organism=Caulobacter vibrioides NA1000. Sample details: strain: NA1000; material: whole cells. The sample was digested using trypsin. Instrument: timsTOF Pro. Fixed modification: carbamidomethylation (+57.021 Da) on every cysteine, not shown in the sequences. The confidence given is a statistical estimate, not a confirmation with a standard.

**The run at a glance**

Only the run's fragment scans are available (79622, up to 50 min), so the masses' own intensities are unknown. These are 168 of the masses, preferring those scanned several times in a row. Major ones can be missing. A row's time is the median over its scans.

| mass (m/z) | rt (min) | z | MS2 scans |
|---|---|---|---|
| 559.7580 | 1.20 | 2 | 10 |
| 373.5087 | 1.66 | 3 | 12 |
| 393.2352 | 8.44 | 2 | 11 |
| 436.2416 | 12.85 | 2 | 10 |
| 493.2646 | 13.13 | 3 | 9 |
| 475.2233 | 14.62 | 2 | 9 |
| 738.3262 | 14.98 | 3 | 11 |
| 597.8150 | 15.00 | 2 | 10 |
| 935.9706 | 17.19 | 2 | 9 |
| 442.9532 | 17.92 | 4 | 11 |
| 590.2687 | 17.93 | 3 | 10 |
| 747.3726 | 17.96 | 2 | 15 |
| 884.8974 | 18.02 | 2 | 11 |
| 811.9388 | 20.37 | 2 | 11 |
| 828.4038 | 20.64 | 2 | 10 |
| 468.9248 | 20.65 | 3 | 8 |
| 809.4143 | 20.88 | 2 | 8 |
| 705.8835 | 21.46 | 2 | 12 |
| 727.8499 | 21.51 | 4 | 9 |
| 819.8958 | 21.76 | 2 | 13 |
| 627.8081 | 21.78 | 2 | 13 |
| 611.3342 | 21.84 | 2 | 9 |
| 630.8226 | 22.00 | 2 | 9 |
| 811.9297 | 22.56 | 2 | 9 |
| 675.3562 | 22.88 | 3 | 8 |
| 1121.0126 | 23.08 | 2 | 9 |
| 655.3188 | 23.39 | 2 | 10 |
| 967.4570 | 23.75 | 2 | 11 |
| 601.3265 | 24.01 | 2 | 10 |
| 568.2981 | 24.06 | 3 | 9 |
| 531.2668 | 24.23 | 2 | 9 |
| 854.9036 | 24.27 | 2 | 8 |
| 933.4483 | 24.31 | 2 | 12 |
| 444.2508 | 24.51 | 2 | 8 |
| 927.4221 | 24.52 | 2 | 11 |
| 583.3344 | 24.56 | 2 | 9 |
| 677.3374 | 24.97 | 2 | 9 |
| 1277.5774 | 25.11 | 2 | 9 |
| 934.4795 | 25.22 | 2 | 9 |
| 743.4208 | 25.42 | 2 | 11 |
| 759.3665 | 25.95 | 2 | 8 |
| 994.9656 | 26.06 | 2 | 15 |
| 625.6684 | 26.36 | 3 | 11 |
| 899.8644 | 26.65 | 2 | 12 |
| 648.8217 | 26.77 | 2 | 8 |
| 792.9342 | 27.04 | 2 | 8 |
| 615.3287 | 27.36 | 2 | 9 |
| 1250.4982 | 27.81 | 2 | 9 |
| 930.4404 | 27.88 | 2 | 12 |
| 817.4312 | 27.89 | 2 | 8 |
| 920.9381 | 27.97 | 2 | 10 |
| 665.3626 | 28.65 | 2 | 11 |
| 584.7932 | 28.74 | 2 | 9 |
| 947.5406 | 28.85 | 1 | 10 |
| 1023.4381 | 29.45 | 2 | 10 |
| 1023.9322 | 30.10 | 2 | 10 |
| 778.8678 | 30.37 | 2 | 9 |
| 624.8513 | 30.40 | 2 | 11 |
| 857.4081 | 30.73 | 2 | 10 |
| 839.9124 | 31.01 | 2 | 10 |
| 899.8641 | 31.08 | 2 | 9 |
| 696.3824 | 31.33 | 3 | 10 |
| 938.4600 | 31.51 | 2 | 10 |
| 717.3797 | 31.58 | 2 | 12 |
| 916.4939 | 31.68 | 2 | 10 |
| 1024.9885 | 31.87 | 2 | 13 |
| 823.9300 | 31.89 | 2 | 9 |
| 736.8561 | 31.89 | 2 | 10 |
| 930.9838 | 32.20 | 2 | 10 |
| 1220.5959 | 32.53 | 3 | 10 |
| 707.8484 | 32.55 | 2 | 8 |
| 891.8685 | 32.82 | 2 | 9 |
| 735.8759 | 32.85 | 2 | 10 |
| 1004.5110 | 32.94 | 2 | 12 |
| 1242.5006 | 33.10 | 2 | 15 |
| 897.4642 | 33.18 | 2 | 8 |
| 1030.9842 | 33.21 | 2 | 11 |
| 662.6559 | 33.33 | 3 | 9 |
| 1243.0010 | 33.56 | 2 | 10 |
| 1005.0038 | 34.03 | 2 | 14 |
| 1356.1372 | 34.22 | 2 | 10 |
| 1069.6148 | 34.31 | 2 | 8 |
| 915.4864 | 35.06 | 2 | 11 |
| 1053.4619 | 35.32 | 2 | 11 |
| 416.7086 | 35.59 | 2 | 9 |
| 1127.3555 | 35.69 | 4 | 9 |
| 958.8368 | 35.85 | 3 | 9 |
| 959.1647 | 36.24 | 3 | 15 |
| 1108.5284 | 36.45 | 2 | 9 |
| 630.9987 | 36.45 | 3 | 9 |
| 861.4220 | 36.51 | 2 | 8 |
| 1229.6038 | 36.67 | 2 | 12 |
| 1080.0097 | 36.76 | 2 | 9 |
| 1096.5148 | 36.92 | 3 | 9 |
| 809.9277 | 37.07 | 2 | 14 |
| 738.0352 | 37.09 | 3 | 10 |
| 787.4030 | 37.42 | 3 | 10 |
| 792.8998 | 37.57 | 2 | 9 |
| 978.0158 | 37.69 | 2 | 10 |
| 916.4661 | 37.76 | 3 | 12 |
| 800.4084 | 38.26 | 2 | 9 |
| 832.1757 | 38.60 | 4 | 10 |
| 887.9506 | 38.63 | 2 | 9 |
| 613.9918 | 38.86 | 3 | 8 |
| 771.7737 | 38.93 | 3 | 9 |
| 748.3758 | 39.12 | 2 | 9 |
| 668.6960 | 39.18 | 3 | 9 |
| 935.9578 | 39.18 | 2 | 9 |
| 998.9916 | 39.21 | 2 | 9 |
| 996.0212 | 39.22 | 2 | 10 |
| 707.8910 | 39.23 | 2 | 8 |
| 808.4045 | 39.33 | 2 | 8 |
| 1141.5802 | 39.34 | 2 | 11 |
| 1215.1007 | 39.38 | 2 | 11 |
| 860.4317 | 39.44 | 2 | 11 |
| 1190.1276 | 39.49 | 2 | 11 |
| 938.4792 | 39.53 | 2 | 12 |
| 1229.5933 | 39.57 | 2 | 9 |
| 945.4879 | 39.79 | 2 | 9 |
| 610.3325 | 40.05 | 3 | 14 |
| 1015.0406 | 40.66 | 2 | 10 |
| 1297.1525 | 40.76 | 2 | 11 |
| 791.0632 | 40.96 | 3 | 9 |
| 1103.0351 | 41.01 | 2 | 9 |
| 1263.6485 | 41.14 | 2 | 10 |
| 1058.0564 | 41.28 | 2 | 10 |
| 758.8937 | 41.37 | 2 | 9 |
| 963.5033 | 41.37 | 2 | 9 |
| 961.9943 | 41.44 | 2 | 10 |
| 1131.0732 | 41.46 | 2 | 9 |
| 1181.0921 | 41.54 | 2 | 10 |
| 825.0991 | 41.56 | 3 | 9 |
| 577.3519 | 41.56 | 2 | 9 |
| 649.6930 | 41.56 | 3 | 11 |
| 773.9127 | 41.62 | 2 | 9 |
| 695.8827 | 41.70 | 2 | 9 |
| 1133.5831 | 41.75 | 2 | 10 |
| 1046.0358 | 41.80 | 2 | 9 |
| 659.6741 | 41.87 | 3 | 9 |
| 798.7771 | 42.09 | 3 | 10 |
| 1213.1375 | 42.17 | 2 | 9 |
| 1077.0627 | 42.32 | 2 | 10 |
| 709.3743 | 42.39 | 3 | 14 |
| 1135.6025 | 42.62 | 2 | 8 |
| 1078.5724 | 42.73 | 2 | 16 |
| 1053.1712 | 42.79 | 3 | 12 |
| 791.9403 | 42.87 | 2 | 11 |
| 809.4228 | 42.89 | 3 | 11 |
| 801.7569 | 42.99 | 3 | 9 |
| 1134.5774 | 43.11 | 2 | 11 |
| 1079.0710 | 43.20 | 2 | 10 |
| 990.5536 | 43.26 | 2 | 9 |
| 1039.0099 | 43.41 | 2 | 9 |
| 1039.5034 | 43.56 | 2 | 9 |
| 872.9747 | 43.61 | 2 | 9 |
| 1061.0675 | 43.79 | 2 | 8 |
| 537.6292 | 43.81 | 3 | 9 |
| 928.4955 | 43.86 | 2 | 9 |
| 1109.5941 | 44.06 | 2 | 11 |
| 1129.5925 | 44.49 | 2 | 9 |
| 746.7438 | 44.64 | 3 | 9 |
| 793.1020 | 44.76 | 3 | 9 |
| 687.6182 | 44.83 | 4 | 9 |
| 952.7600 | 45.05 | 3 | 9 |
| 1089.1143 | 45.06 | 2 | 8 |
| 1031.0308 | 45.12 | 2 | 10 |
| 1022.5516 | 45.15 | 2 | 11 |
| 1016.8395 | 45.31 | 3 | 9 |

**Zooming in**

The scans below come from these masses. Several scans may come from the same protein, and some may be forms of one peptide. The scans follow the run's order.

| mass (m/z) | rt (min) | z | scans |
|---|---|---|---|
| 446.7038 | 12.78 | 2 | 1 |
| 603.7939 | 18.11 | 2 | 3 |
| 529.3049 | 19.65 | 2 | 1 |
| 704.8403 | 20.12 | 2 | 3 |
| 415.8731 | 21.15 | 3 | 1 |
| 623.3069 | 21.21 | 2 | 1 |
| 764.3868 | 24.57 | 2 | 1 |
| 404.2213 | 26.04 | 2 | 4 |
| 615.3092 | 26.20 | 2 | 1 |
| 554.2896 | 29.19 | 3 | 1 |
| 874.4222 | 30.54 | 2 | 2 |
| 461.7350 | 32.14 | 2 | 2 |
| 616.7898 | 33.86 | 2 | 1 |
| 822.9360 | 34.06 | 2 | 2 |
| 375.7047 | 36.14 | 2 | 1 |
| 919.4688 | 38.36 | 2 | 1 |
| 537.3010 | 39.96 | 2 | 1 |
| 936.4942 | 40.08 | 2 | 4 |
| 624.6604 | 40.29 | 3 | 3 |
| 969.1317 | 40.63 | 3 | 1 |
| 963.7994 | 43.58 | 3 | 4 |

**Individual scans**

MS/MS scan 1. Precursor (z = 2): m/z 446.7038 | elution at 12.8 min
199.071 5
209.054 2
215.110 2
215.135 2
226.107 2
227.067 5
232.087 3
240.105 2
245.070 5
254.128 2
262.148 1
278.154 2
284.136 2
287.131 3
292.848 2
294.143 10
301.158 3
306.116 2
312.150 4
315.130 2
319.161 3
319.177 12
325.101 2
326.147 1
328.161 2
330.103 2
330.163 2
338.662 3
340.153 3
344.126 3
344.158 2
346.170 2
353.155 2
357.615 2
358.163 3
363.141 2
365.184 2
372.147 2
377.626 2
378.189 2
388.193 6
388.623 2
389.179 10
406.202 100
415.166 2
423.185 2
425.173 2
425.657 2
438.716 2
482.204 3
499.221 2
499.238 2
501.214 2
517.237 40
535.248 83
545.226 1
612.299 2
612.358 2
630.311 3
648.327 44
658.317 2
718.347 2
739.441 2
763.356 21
Sequences that fit:
  EDLESGSR: 0.99
From: Dihydroorotase (CCNA_00392, A0A0H3C5S1)
Ion assignments: y2 262.148, y3 319.177, y4 406.202, y5 535.248, y6 648.327, y7 763.356, b3 358.163, y3-18 301.158, y4-18 388.193, y4-17 389.179, y5-18 517.237, y6-18 630.311, b2-18 227.067, b3-18 340.153, a3 330.163

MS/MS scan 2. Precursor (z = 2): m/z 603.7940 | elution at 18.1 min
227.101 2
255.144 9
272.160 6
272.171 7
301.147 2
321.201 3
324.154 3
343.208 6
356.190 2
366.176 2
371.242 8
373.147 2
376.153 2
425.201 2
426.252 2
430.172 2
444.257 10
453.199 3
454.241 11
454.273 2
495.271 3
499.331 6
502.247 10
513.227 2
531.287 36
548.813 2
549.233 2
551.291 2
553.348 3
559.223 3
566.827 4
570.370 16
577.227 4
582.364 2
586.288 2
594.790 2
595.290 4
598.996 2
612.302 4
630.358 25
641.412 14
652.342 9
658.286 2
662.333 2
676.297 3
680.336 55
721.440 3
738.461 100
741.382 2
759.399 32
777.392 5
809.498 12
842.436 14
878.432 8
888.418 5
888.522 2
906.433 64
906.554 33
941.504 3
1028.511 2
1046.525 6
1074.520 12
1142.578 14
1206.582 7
Sequences that fit:
  GGSVM[+15.9949]EVSTAPR: 0.99
From: Protein-export membrane protein SecF (secF, A0A0H3C9F6)
Ion assignments: y2 272.171, y3 343.208, y4 444.257, y5 531.287, y6 630.358, y7 759.399, y8 906.433, b4 301.147, b6 577.227, b7 676.297, y2-17 255.144, y7-18 741.382, y8-64 842.436, y8-18 888.418, y9-64 941.504, y10-18 1074.520, b5-18 430.172, b6-64 513.227, b7-18 658.286, a6 549.233, precursor-18^2 594.790, precursor 1206.582, internal VM[+15.9949]E 376.153
Further peaks fit a co-eluting peptide: ARPEPEPEPAPAAKPVR [z=3] - y3 371.242, b4 454.241, y4 499.331, b5 551.291, y5 570.370, y6 641.412, b6 680.336, y7 738.461, b7 777.392, y8 809.498, y9 906.554

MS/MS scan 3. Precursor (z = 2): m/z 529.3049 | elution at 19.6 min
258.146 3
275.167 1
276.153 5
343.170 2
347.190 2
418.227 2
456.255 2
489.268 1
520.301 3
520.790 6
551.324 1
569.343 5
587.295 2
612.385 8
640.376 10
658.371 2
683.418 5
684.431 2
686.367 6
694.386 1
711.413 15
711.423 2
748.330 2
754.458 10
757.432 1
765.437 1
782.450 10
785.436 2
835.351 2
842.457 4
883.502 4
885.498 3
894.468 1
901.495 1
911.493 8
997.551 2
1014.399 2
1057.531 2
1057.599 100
Sequences that fit:
  RGEILAAAEK: 0.99
From: TetR-family transcriptional regulator (CCNA_01248, A0A0H3C8Z6)
Ion assignments: y2 276.153, y3 347.190, y4 418.227, y5 489.268, y9 901.495, b3 343.170, b4 456.255, b5 569.343, b6 640.376, b7 711.413, b8 782.450, b9 911.493, y2-18 258.146, b5-18 551.324, b7-17 694.386, b9-17 894.468, a6 612.385, a7 683.418, a8 754.458, a9 883.502, precursor-18^2 520.301, precursor-17^2 520.790, precursor 1057.599
Further peaks fit a co-eluting peptide: LREGMVVGAK [z=2] - b5 587.295, b6 686.367, b7 785.436, b8 842.457

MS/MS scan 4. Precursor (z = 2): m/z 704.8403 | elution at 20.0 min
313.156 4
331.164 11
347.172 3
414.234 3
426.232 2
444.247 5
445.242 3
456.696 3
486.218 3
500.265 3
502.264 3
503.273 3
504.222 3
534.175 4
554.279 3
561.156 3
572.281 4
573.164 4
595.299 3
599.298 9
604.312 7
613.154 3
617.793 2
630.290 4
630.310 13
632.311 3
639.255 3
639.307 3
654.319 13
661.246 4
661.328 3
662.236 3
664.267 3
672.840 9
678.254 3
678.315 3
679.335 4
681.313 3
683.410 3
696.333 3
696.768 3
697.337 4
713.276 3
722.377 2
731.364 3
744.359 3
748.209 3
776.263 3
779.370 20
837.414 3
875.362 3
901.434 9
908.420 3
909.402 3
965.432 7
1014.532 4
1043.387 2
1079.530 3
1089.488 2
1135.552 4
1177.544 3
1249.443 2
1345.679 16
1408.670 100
Sequences that fit:
  SDKIGETM[+15.9949]ALGDR: 0.99
From: TetR-family transcriptional regulator (CCNA_01248, A0A0H3C8Z6)
Ion assignments: y3 347.172, y6 678.315, y7 779.370, y8 908.420, y9 965.432, y12^2 661.328, b3 331.164, b4 444.247, b6 630.310, b7 731.364, b12^2 617.793, y10-64 1014.532, y11-17^2 595.299, b3-18 313.156, b4-18 426.232, precursor-64^2 672.840, precursor-17^2 696.333, internal DKIG 414.234

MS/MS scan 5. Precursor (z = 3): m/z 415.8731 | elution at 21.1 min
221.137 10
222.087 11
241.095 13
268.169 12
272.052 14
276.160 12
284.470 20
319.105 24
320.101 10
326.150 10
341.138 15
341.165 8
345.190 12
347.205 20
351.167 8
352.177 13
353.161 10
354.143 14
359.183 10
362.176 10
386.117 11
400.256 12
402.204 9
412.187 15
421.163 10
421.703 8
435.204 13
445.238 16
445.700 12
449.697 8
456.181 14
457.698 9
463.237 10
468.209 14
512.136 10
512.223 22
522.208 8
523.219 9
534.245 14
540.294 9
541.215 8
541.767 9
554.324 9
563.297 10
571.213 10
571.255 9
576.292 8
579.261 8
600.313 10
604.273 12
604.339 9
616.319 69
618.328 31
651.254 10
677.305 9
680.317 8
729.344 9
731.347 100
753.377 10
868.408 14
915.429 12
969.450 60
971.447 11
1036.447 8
Sequences that fit:
  VITHDWM[+15.9949]ATR: 0.60
From: Dihydroorotase (CCNA_00392, A0A0H3C5S1), if the peptide is right
Ion assignments: y3 347.205, y5 680.317, y5-64 616.319, y6-64 731.347, y7-64 868.408, y7-18^2 457.698, y8-64 969.450

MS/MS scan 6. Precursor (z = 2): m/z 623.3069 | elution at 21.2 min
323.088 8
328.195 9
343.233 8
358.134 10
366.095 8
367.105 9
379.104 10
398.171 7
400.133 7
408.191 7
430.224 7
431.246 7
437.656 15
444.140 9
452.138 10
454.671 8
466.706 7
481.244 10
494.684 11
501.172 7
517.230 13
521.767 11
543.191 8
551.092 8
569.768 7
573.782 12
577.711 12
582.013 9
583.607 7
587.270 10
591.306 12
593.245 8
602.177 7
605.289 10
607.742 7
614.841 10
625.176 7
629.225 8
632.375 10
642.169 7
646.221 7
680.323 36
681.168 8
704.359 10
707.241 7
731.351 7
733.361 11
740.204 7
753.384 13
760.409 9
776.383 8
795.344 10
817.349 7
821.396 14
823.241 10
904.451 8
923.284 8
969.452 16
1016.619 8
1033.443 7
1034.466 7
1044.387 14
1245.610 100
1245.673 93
Sequences that fit:
  VITHDWM[+15.9949]ATR: 0.90
From: Dihydroorotase (CCNA_00392, A0A0H3C5S1)
Ion assignments: y5 680.323, y6 795.344, y6^2 398.171, y7^2 466.706, y8 1033.443, y8^2 517.230, y9^2 573.782, y6-64 731.351, y8-64 969.452, precursor-64^2 591.306, precursor 1245.610

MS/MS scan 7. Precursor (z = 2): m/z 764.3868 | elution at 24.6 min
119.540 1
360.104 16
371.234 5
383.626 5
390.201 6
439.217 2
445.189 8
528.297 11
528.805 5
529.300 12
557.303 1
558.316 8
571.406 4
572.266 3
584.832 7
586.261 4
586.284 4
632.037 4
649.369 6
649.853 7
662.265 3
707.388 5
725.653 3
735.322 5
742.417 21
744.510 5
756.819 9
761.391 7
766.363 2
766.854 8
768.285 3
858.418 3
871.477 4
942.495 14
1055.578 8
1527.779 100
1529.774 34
Sequences that fit:
  DDEIIAEGKGEPVR: 0.99
From: Dihydroorotase (CCNA_00392, A0A0H3C5S1)
Ion assignments: y3 371.234, y5 557.303, y7 742.417, y8 871.477, y9 942.495, y10 1055.578, y10^2 528.297, y11^2 584.832, y12^2 649.369, b3 360.104, b5 586.261

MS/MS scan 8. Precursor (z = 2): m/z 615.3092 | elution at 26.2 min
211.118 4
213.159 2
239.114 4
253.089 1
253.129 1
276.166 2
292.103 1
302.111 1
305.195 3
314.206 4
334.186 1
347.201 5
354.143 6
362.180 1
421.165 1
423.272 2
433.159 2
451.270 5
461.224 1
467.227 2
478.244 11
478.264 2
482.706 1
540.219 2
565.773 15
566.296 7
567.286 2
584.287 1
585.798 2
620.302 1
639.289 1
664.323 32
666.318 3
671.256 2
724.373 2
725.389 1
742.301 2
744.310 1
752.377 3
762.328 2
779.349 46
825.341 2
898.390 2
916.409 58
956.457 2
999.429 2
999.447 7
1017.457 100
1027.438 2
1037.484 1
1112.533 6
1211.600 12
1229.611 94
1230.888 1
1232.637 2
Relative to scan 6, the neutral mass is about 16.00 Da lighter. Moved by the same mass, divided by the ion's charge: that scan's y5 to 664.323, y6 to 779.349, y8 to 1017.457, y9^2 to 565.773.
Sequences that fit:
  VITHDWMATR: 0.99
From: Dihydroorotase (CCNA_00392, A0A0H3C5S1)
Ion assignments: y2 276.166, y3 347.201, y4 478.244, y5 664.323, y6 779.349, y7 916.409, y8 1017.457, y9^2 565.773, b2 213.159, b3 314.206, b4 451.270, b5 566.296, b6 752.377, y6-17 762.328, y7-18 898.390, y8-18 999.447, y9-18 1112.533, b9-18 1037.484, a4 423.272, a6 724.373, precursor 1229.611, internal TH-28 211.118, internal TH 239.114, internal DW 302.111, internal THD 354.143, internal ITHD 467.227, internal THDW 540.219

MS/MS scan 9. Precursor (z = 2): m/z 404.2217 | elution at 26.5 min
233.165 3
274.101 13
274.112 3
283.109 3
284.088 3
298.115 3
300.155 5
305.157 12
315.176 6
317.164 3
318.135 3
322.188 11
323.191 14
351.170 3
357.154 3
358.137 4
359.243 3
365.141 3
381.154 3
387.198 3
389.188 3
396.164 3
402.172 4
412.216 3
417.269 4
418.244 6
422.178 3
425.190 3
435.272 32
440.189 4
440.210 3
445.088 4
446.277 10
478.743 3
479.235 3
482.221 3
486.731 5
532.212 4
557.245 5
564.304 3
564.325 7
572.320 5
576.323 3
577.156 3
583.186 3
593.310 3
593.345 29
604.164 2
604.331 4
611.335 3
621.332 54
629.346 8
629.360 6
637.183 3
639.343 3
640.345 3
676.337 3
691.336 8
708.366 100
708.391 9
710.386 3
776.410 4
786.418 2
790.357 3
Sequences that fit:
  VSGELFR: 0.99
From: Protein-export membrane protein SecF (secF, A0A0H3C9F6)
Ion assignments: y2 322.188, y3 435.272, y4 564.304, y5 621.332, y6 708.366, y2-17 305.157, y3-17 418.244, y6-17 691.336, internal SGE 274.101, internal GEL 300.155

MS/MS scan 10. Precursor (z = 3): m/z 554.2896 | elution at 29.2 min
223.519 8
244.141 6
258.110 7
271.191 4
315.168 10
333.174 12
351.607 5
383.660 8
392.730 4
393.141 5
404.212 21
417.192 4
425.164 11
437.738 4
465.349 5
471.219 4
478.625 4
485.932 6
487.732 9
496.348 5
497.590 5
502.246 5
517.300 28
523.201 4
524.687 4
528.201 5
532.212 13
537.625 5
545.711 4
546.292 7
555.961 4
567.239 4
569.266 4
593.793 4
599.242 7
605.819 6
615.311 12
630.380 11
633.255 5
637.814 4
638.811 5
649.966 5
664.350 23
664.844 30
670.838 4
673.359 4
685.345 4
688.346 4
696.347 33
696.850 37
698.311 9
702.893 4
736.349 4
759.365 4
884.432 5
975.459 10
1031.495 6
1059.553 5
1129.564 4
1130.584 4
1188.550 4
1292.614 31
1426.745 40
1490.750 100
Sequences that fit:
  GIVVM[+15.9949]RDDEIIAEGK: 0.99
From: Dihydroorotase (CCNA_00392, A0A0H3C5S1)
Ion assignments: y3 333.174, y4 404.212, y5 517.300, y6 630.380, y11 1292.614, y12^2 696.347, y13 1490.750, y13^3 497.590, b9 1031.495, b12^2 664.844, y3-18 315.168, y11-18^2 637.814, y12-64^2 664.350, y13-64 1426.745, b8-18 884.432, internal AEG 258.110, y12^2 isotope 696.850

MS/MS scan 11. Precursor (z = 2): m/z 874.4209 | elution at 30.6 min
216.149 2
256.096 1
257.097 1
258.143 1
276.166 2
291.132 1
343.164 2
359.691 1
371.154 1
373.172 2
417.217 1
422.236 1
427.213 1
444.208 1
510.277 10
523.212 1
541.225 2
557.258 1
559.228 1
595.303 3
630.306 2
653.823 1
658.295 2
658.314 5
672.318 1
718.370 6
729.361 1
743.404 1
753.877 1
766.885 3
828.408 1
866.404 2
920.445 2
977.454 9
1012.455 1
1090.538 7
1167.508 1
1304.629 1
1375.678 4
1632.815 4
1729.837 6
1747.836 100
Sequences that fit:
  DTGVADVIGSDHAPHTR: 0.99
From: Dihydroorotase (CCNA_00392, A0A0H3C5S1)
Ion assignments: y2 276.166, y4 510.277, y6 718.370, y8 920.445, y9 977.454, y10 1090.538, y11^2 595.303, y12 1304.629, y13 1375.678, y16 1632.815, b4 373.172, b5 444.208, b6 559.228, b7 658.314, b9 828.408, b12 1167.508, y14-17^2 729.361, b3-18 256.096, b6-18 541.225, b11-18 1012.455, a7 630.306, precursor 1747.836, internal TGV 258.143

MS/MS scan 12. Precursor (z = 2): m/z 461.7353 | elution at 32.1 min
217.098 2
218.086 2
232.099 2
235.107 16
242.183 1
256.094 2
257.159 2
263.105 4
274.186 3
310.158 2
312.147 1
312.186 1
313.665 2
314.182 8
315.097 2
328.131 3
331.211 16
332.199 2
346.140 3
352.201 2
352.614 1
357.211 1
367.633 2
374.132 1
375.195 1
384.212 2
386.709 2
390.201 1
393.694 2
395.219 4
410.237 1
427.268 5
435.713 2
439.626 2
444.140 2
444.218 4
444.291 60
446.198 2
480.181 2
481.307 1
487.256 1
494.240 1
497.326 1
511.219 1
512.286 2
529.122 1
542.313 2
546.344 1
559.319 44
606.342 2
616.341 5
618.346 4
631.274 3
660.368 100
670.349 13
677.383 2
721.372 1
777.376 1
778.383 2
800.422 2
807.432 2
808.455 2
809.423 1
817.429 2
Sequences that fit:
  DFTDIGVR: 0.99
From: Dihydroorotase (CCNA_00392, A0A0H3C5S1)
Ion assignments: y2 274.186, y3 331.211, y4 444.291, y5 559.319, y6 660.368, y7 807.432, b2 263.105, y2-17 257.159, y3-17 314.182, y4-17 427.268, y7-18^2 395.219, b3-18 346.140, b6-18 631.274, a2 235.107

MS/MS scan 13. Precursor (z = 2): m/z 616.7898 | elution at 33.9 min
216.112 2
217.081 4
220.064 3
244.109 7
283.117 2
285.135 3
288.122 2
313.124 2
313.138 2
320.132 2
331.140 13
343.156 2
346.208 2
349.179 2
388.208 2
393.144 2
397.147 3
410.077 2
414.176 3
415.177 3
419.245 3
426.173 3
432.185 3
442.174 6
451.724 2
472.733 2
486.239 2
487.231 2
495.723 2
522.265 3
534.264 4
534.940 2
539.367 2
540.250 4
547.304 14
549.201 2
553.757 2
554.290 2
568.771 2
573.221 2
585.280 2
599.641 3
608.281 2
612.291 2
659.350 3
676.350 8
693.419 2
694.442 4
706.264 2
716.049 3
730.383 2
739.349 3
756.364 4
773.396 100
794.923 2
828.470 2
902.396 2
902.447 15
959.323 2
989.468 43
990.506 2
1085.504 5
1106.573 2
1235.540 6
Sequences that fit:
  GWSEPEQLMR: 0.99
From: TetR-family transcriptional regulator (CCNA_01248, A0A0H3C8Z6)
Ion assignments: y3 419.245, y4 547.304, y5 676.350, y6 773.396, y7 902.447, y7^2 451.724, y8 989.468, b2 244.109, b3 331.140, y6-17 756.364, y8-18^2 486.239, b3-18 313.124, b4-18 442.174, a2 216.112, precursor-17^2 608.281, internal SE 217.081

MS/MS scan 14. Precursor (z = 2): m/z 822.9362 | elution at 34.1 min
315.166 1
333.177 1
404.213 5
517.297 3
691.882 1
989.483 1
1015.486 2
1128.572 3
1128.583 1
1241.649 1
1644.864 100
Compared with scan 10, this peptide measures about 15.99 Da lighter. Shared peaks include that scan's y3, y4 and y5. Shifted by that mass: that scan's b9 to 1015.486.
Sequences that fit:
  GIVVMRDDEIIAEGK: 0.90
From: Dihydroorotase (CCNA_00392, A0A0H3C5S1)
Ion assignments: y3 333.177, y4 404.213, y5 517.297, y9 989.483, b9 1015.486, b10 1128.572, b11 1241.649, y3-18 315.166, precursor 1644.864

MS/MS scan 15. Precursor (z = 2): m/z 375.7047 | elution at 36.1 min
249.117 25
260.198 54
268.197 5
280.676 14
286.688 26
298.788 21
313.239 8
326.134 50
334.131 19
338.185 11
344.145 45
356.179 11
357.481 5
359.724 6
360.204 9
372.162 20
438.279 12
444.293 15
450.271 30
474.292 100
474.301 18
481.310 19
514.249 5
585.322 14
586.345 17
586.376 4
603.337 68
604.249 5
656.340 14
Sequences that fit:
  FLETLAG: 0.60
From: Dihydroorotase (CCNA_00392, A0A0H3C5S1), if the peptide is right
Ion assignments: y6 603.337, y6-18 585.322

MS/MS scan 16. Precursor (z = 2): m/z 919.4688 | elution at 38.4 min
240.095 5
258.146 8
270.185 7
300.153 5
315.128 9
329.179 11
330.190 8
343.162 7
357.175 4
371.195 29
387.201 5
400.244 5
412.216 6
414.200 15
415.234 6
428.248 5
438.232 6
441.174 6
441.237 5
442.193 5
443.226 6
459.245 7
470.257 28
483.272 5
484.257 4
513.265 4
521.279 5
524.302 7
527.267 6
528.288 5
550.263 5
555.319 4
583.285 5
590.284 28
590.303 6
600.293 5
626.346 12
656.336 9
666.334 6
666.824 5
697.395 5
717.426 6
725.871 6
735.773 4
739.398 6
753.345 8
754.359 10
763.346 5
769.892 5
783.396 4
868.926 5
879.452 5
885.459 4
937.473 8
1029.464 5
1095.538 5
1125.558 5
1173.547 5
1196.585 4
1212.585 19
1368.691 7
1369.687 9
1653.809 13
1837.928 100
Sequences that fit:
  IADAVGVSSTALYMHFR: 0.99
From: TetR-family transcriptional regulator (CCNA_01248, A0A0H3C8Z6)
Ion assignments: y3 459.245, y4 590.284, y5 753.345, y7 937.473, y9 1125.558, y10 1212.585, y11^2 656.336, y12 1368.691, y14^2 769.892, y15 1653.809, b3 300.153, b4 371.195, b5 470.257, b7 626.346, y3-18 441.237, y13-17^2 725.871, precursor 1837.928, internal DAVG 343.162, internal ADAV 357.175, y12 isotope 1369.687

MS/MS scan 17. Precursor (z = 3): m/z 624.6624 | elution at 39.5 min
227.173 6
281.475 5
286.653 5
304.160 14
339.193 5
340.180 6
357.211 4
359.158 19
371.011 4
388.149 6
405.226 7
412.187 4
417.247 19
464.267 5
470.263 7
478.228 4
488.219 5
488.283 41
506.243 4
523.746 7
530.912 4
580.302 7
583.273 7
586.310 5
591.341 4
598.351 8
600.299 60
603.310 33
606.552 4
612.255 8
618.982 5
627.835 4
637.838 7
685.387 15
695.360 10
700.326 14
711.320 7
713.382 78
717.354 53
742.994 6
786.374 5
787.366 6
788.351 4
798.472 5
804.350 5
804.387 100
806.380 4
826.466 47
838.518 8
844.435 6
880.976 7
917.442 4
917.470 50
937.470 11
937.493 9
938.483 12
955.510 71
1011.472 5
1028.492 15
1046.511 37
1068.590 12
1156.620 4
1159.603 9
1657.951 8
Sequences that fit:
  DKDQILLEISNDAIER: 0.99
From: TetR-family transcriptional regulator (CCNA_01248, A0A0H3C8Z6)
Ion assignments: y2 304.160, y3 417.247, y4 488.283, y5 603.310, y6 717.354, y7 804.387, y8 917.470, y9 1046.511, y10 1159.603, y10^2 580.302, b3 359.158, b5 600.299, b6 713.382, b7 826.466, b8 955.510, b9 1068.590, y6-17 700.326, y7-18 786.374, y7-17 787.366, y9-18 1028.492, y11-18^2 627.835, b5-17 583.273, b7-17^2 405.226, b8-18 937.493, b8-17 938.483, a6 685.387, a7 798.472, precursor-17^3 618.982, internal SNDA 388.149, internal DQIL 470.263

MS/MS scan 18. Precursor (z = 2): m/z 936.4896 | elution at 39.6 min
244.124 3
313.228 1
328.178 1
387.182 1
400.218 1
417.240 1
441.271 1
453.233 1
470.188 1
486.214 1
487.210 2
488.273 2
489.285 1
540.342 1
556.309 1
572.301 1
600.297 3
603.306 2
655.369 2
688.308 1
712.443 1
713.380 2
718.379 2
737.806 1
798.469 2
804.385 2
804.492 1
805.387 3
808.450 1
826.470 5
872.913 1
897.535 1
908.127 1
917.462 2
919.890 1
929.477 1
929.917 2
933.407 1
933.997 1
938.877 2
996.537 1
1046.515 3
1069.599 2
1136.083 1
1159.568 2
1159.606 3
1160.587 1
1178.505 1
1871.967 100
Same neutral mass as scan 17, at another charge and at about the same time. Shared peaks include that scan's b7, y3, y4, y5, y7, y8, y9 and y10.
Sequences that fit:
  DKDQILLEISNDAIER: 0.99
From: TetR-family transcriptional regulator (CCNA_01248, A0A0H3C8Z6)
Ion assignments: y3 417.240, y4 488.273, y5 603.306, y7 804.385, y8 917.462, y9 1046.515, y10 1159.606, b4 487.210, b5 600.297, b6 713.380, b7 826.470, y3-17 400.218, b4-17 470.188, b7-18 808.450, a5 572.301, a7 798.469, precursor 1871.967

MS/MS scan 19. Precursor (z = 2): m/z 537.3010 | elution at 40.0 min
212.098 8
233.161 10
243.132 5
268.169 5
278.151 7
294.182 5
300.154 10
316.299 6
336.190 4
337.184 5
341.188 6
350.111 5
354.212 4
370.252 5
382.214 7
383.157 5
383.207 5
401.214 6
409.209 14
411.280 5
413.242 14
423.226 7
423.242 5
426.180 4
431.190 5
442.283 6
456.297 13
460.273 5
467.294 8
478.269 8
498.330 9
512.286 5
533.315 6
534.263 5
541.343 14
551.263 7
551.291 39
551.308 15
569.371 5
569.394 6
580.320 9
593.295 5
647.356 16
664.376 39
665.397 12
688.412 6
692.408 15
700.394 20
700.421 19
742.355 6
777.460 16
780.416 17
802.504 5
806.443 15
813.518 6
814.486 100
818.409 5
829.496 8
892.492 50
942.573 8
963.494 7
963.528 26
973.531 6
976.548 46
Sequences that fit:
  PGLNLGIDFK: 0.99
From: Protein-export membrane protein SecF (secF, A0A0H3C9F6)
Ion assignments: y2 294.182, y3 409.209, y6 692.408, y7 806.443, y8^2 460.273, y9 976.548, b3 268.169, b4 382.214, b7 665.397, b8 780.416, b5-17 478.269, a4 354.212

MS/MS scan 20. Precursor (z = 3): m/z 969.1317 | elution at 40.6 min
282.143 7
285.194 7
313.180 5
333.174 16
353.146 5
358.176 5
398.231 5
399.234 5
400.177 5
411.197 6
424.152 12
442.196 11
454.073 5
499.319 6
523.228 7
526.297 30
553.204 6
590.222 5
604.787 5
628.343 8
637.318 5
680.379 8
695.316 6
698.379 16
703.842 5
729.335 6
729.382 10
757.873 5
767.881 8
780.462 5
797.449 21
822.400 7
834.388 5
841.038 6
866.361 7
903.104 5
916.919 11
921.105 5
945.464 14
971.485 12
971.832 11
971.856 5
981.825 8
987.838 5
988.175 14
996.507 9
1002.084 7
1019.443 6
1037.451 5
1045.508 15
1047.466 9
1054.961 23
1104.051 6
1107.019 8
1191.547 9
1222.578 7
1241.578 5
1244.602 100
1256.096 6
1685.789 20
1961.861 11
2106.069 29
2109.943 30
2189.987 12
Sequences that fit:
  GAALGGVTAVFEM[+15.9949]PNTEPTTTDPDALADK: 0.90
From: Dihydroorotase (CCNA_00392, A0A0H3C5S1)
Ion assignments: y3 333.174, y7 729.382, y9 945.464, y12 1244.602, y16 1685.789, y17^2 916.919, y18 1961.861, y19^2 1054.961, b7 526.297, b9 698.379, b10 797.449, y14-17^2 729.335, y16-18^2 834.388, y20-18 2189.987, b9-18 680.379, internal FEM[+15.9949] 424.152, internal PNTE 442.196

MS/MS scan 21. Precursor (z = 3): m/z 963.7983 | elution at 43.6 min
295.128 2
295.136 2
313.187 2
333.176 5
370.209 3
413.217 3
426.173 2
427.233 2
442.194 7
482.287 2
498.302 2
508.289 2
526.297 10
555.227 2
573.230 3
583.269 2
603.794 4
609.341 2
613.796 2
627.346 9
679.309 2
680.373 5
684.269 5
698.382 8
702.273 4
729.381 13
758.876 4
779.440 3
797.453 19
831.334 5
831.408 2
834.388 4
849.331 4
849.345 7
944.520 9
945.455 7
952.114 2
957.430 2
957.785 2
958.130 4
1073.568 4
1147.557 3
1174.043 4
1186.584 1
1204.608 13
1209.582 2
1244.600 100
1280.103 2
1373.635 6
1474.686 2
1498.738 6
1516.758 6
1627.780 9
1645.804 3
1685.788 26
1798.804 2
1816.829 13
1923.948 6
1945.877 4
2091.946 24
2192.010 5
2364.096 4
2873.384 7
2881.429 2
Relative to scan 20, this peptide measures about 16.00 Da lighter. Shared peaks include scan 20's b7, b9, b10, y3, y7, y9, y12 and y16. Moved by the same mass: scan 20's y18 to 1945.877.
Sequences that fit:
  GAALGGVTAVFEMPNTEPTTTDPDALADK: 0.99
From: Dihydroorotase (CCNA_00392, A0A0H3C5S1)
Ion assignments: y3 333.176, y7 729.381, y9 945.455, y11 1147.557, y12 1244.600, y13 1373.635, y14 1474.686, y16 1685.788, y17 1816.829, y18 1945.877, y20 2192.010, y22 2364.096, b4 313.187, b5 370.209, b6 427.233, b7 526.297, b8 627.346, b9 698.382, b10 797.453, b11 944.520, b12 1073.568, b13 1204.608, b16 1516.758, b17 1645.804, y12-18^2 613.796, y16-18^2 834.388, y17-18 1798.804, y22-17^2 1174.043, y25-18^2 1280.103, b7-18 508.289, b8-18 609.341, b9-18 680.373, b10-18 779.440, b13-18 1186.584, b16-18 1498.738, b17-18 1627.780, a7 498.302, precursor-18^3 957.785, precursor-17^3 958.130, internal PNTE 442.194, internal PDALAD 583.269

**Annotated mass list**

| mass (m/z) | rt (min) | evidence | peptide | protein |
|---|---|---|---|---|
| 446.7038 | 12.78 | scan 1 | EDLESGSR | Dihydroorotase (A0A0H3C5S1) |
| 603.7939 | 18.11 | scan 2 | GGSVM[+15.9949]EVSTAPR | secF |
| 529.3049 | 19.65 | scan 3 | RGEILAAAEK | TetR-family transcriptional regulator (A0A0H3C8Z6) |
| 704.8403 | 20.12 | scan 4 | SDKIGETM[+15.9949]ALGDR | TetR-family transcriptional regulator (A0A0H3C8Z6) |
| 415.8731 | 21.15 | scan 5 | VITHDWM[+15.9949]ATR (uncertain) | Dihydroorotase (A0A0H3C5S1), if the peptide is right |
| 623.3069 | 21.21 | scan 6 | VITHDWM[+15.9949]ATR | Dihydroorotase (A0A0H3C5S1) |
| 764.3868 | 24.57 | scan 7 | DDEIIAEGKGEPVR | Dihydroorotase (A0A0H3C5S1) |
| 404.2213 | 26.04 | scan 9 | VSGELFR | secF |
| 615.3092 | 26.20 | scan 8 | VITHDWMATR | Dihydroorotase (A0A0H3C5S1) |
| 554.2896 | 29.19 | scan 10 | GIVVM[+15.9949]RDDEIIAEGK | Dihydroorotase (A0A0H3C5S1) |
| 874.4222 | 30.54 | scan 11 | DTGVADVIGSDHAPHTR | Dihydroorotase (A0A0H3C5S1) |
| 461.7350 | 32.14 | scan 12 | DFTDIGVR | Dihydroorotase (A0A0H3C5S1) |
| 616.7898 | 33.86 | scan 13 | GWSEPEQLMR | TetR-family transcriptional regulator (A0A0H3C8Z6) |
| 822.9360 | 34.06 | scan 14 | GIVVMRDDEIIAEGK | Dihydroorotase (A0A0H3C5S1) |
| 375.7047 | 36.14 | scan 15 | FLETLAG (uncertain) | Dihydroorotase (A0A0H3C5S1), if the peptide is right |
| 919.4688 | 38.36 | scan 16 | IADAVGVSSTALYMHFR | TetR-family transcriptional regulator (A0A0H3C8Z6) |
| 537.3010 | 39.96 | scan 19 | PGLNLGIDFK | secF |
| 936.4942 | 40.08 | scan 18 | DKDQILLEISNDAIER | TetR-family transcriptional regulator (A0A0H3C8Z6) |
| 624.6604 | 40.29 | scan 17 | DKDQILLEISNDAIER | TetR-family transcriptional regulator (A0A0H3C8Z6) |
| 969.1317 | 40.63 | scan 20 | GAALGGVTAVFEM[+15.9949]PNTEPTTTDPDALADK | Dihydroorotase (A0A0H3C5S1) |
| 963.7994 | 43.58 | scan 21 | GAALGGVTAVFEMPNTEPTTTDPDALADK | Dihydroorotase (A0A0H3C5S1) |

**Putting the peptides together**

- Scans 1, 6, 7, 8, 10, 11, 12, 14, 20 and 21: 7 peptides of Dihydroorotase (CCNA_00392, A0A0H3C5S1). These scans cover residues 21-28, 74-110, 295-311, 387-396 and 418-437 of its 444 residues. Scans 5 and 15 may belong here too.
- Scans 2, 9 and 19: 3 peptides of Protein-export membrane protein SecF (secF, A0A0H3C9F6). These scans cover residues 46-67 and 140-146 of its 321 residues.
- Scans 3, 4, 13, 16, 17 and 18: 5 peptides of TetR-family transcriptional regulator (CCNA_01248, A0A0H3C8Z6). These scans cover residues 23-32, 47-79, 129-141 and 189-198 of its 211 residues.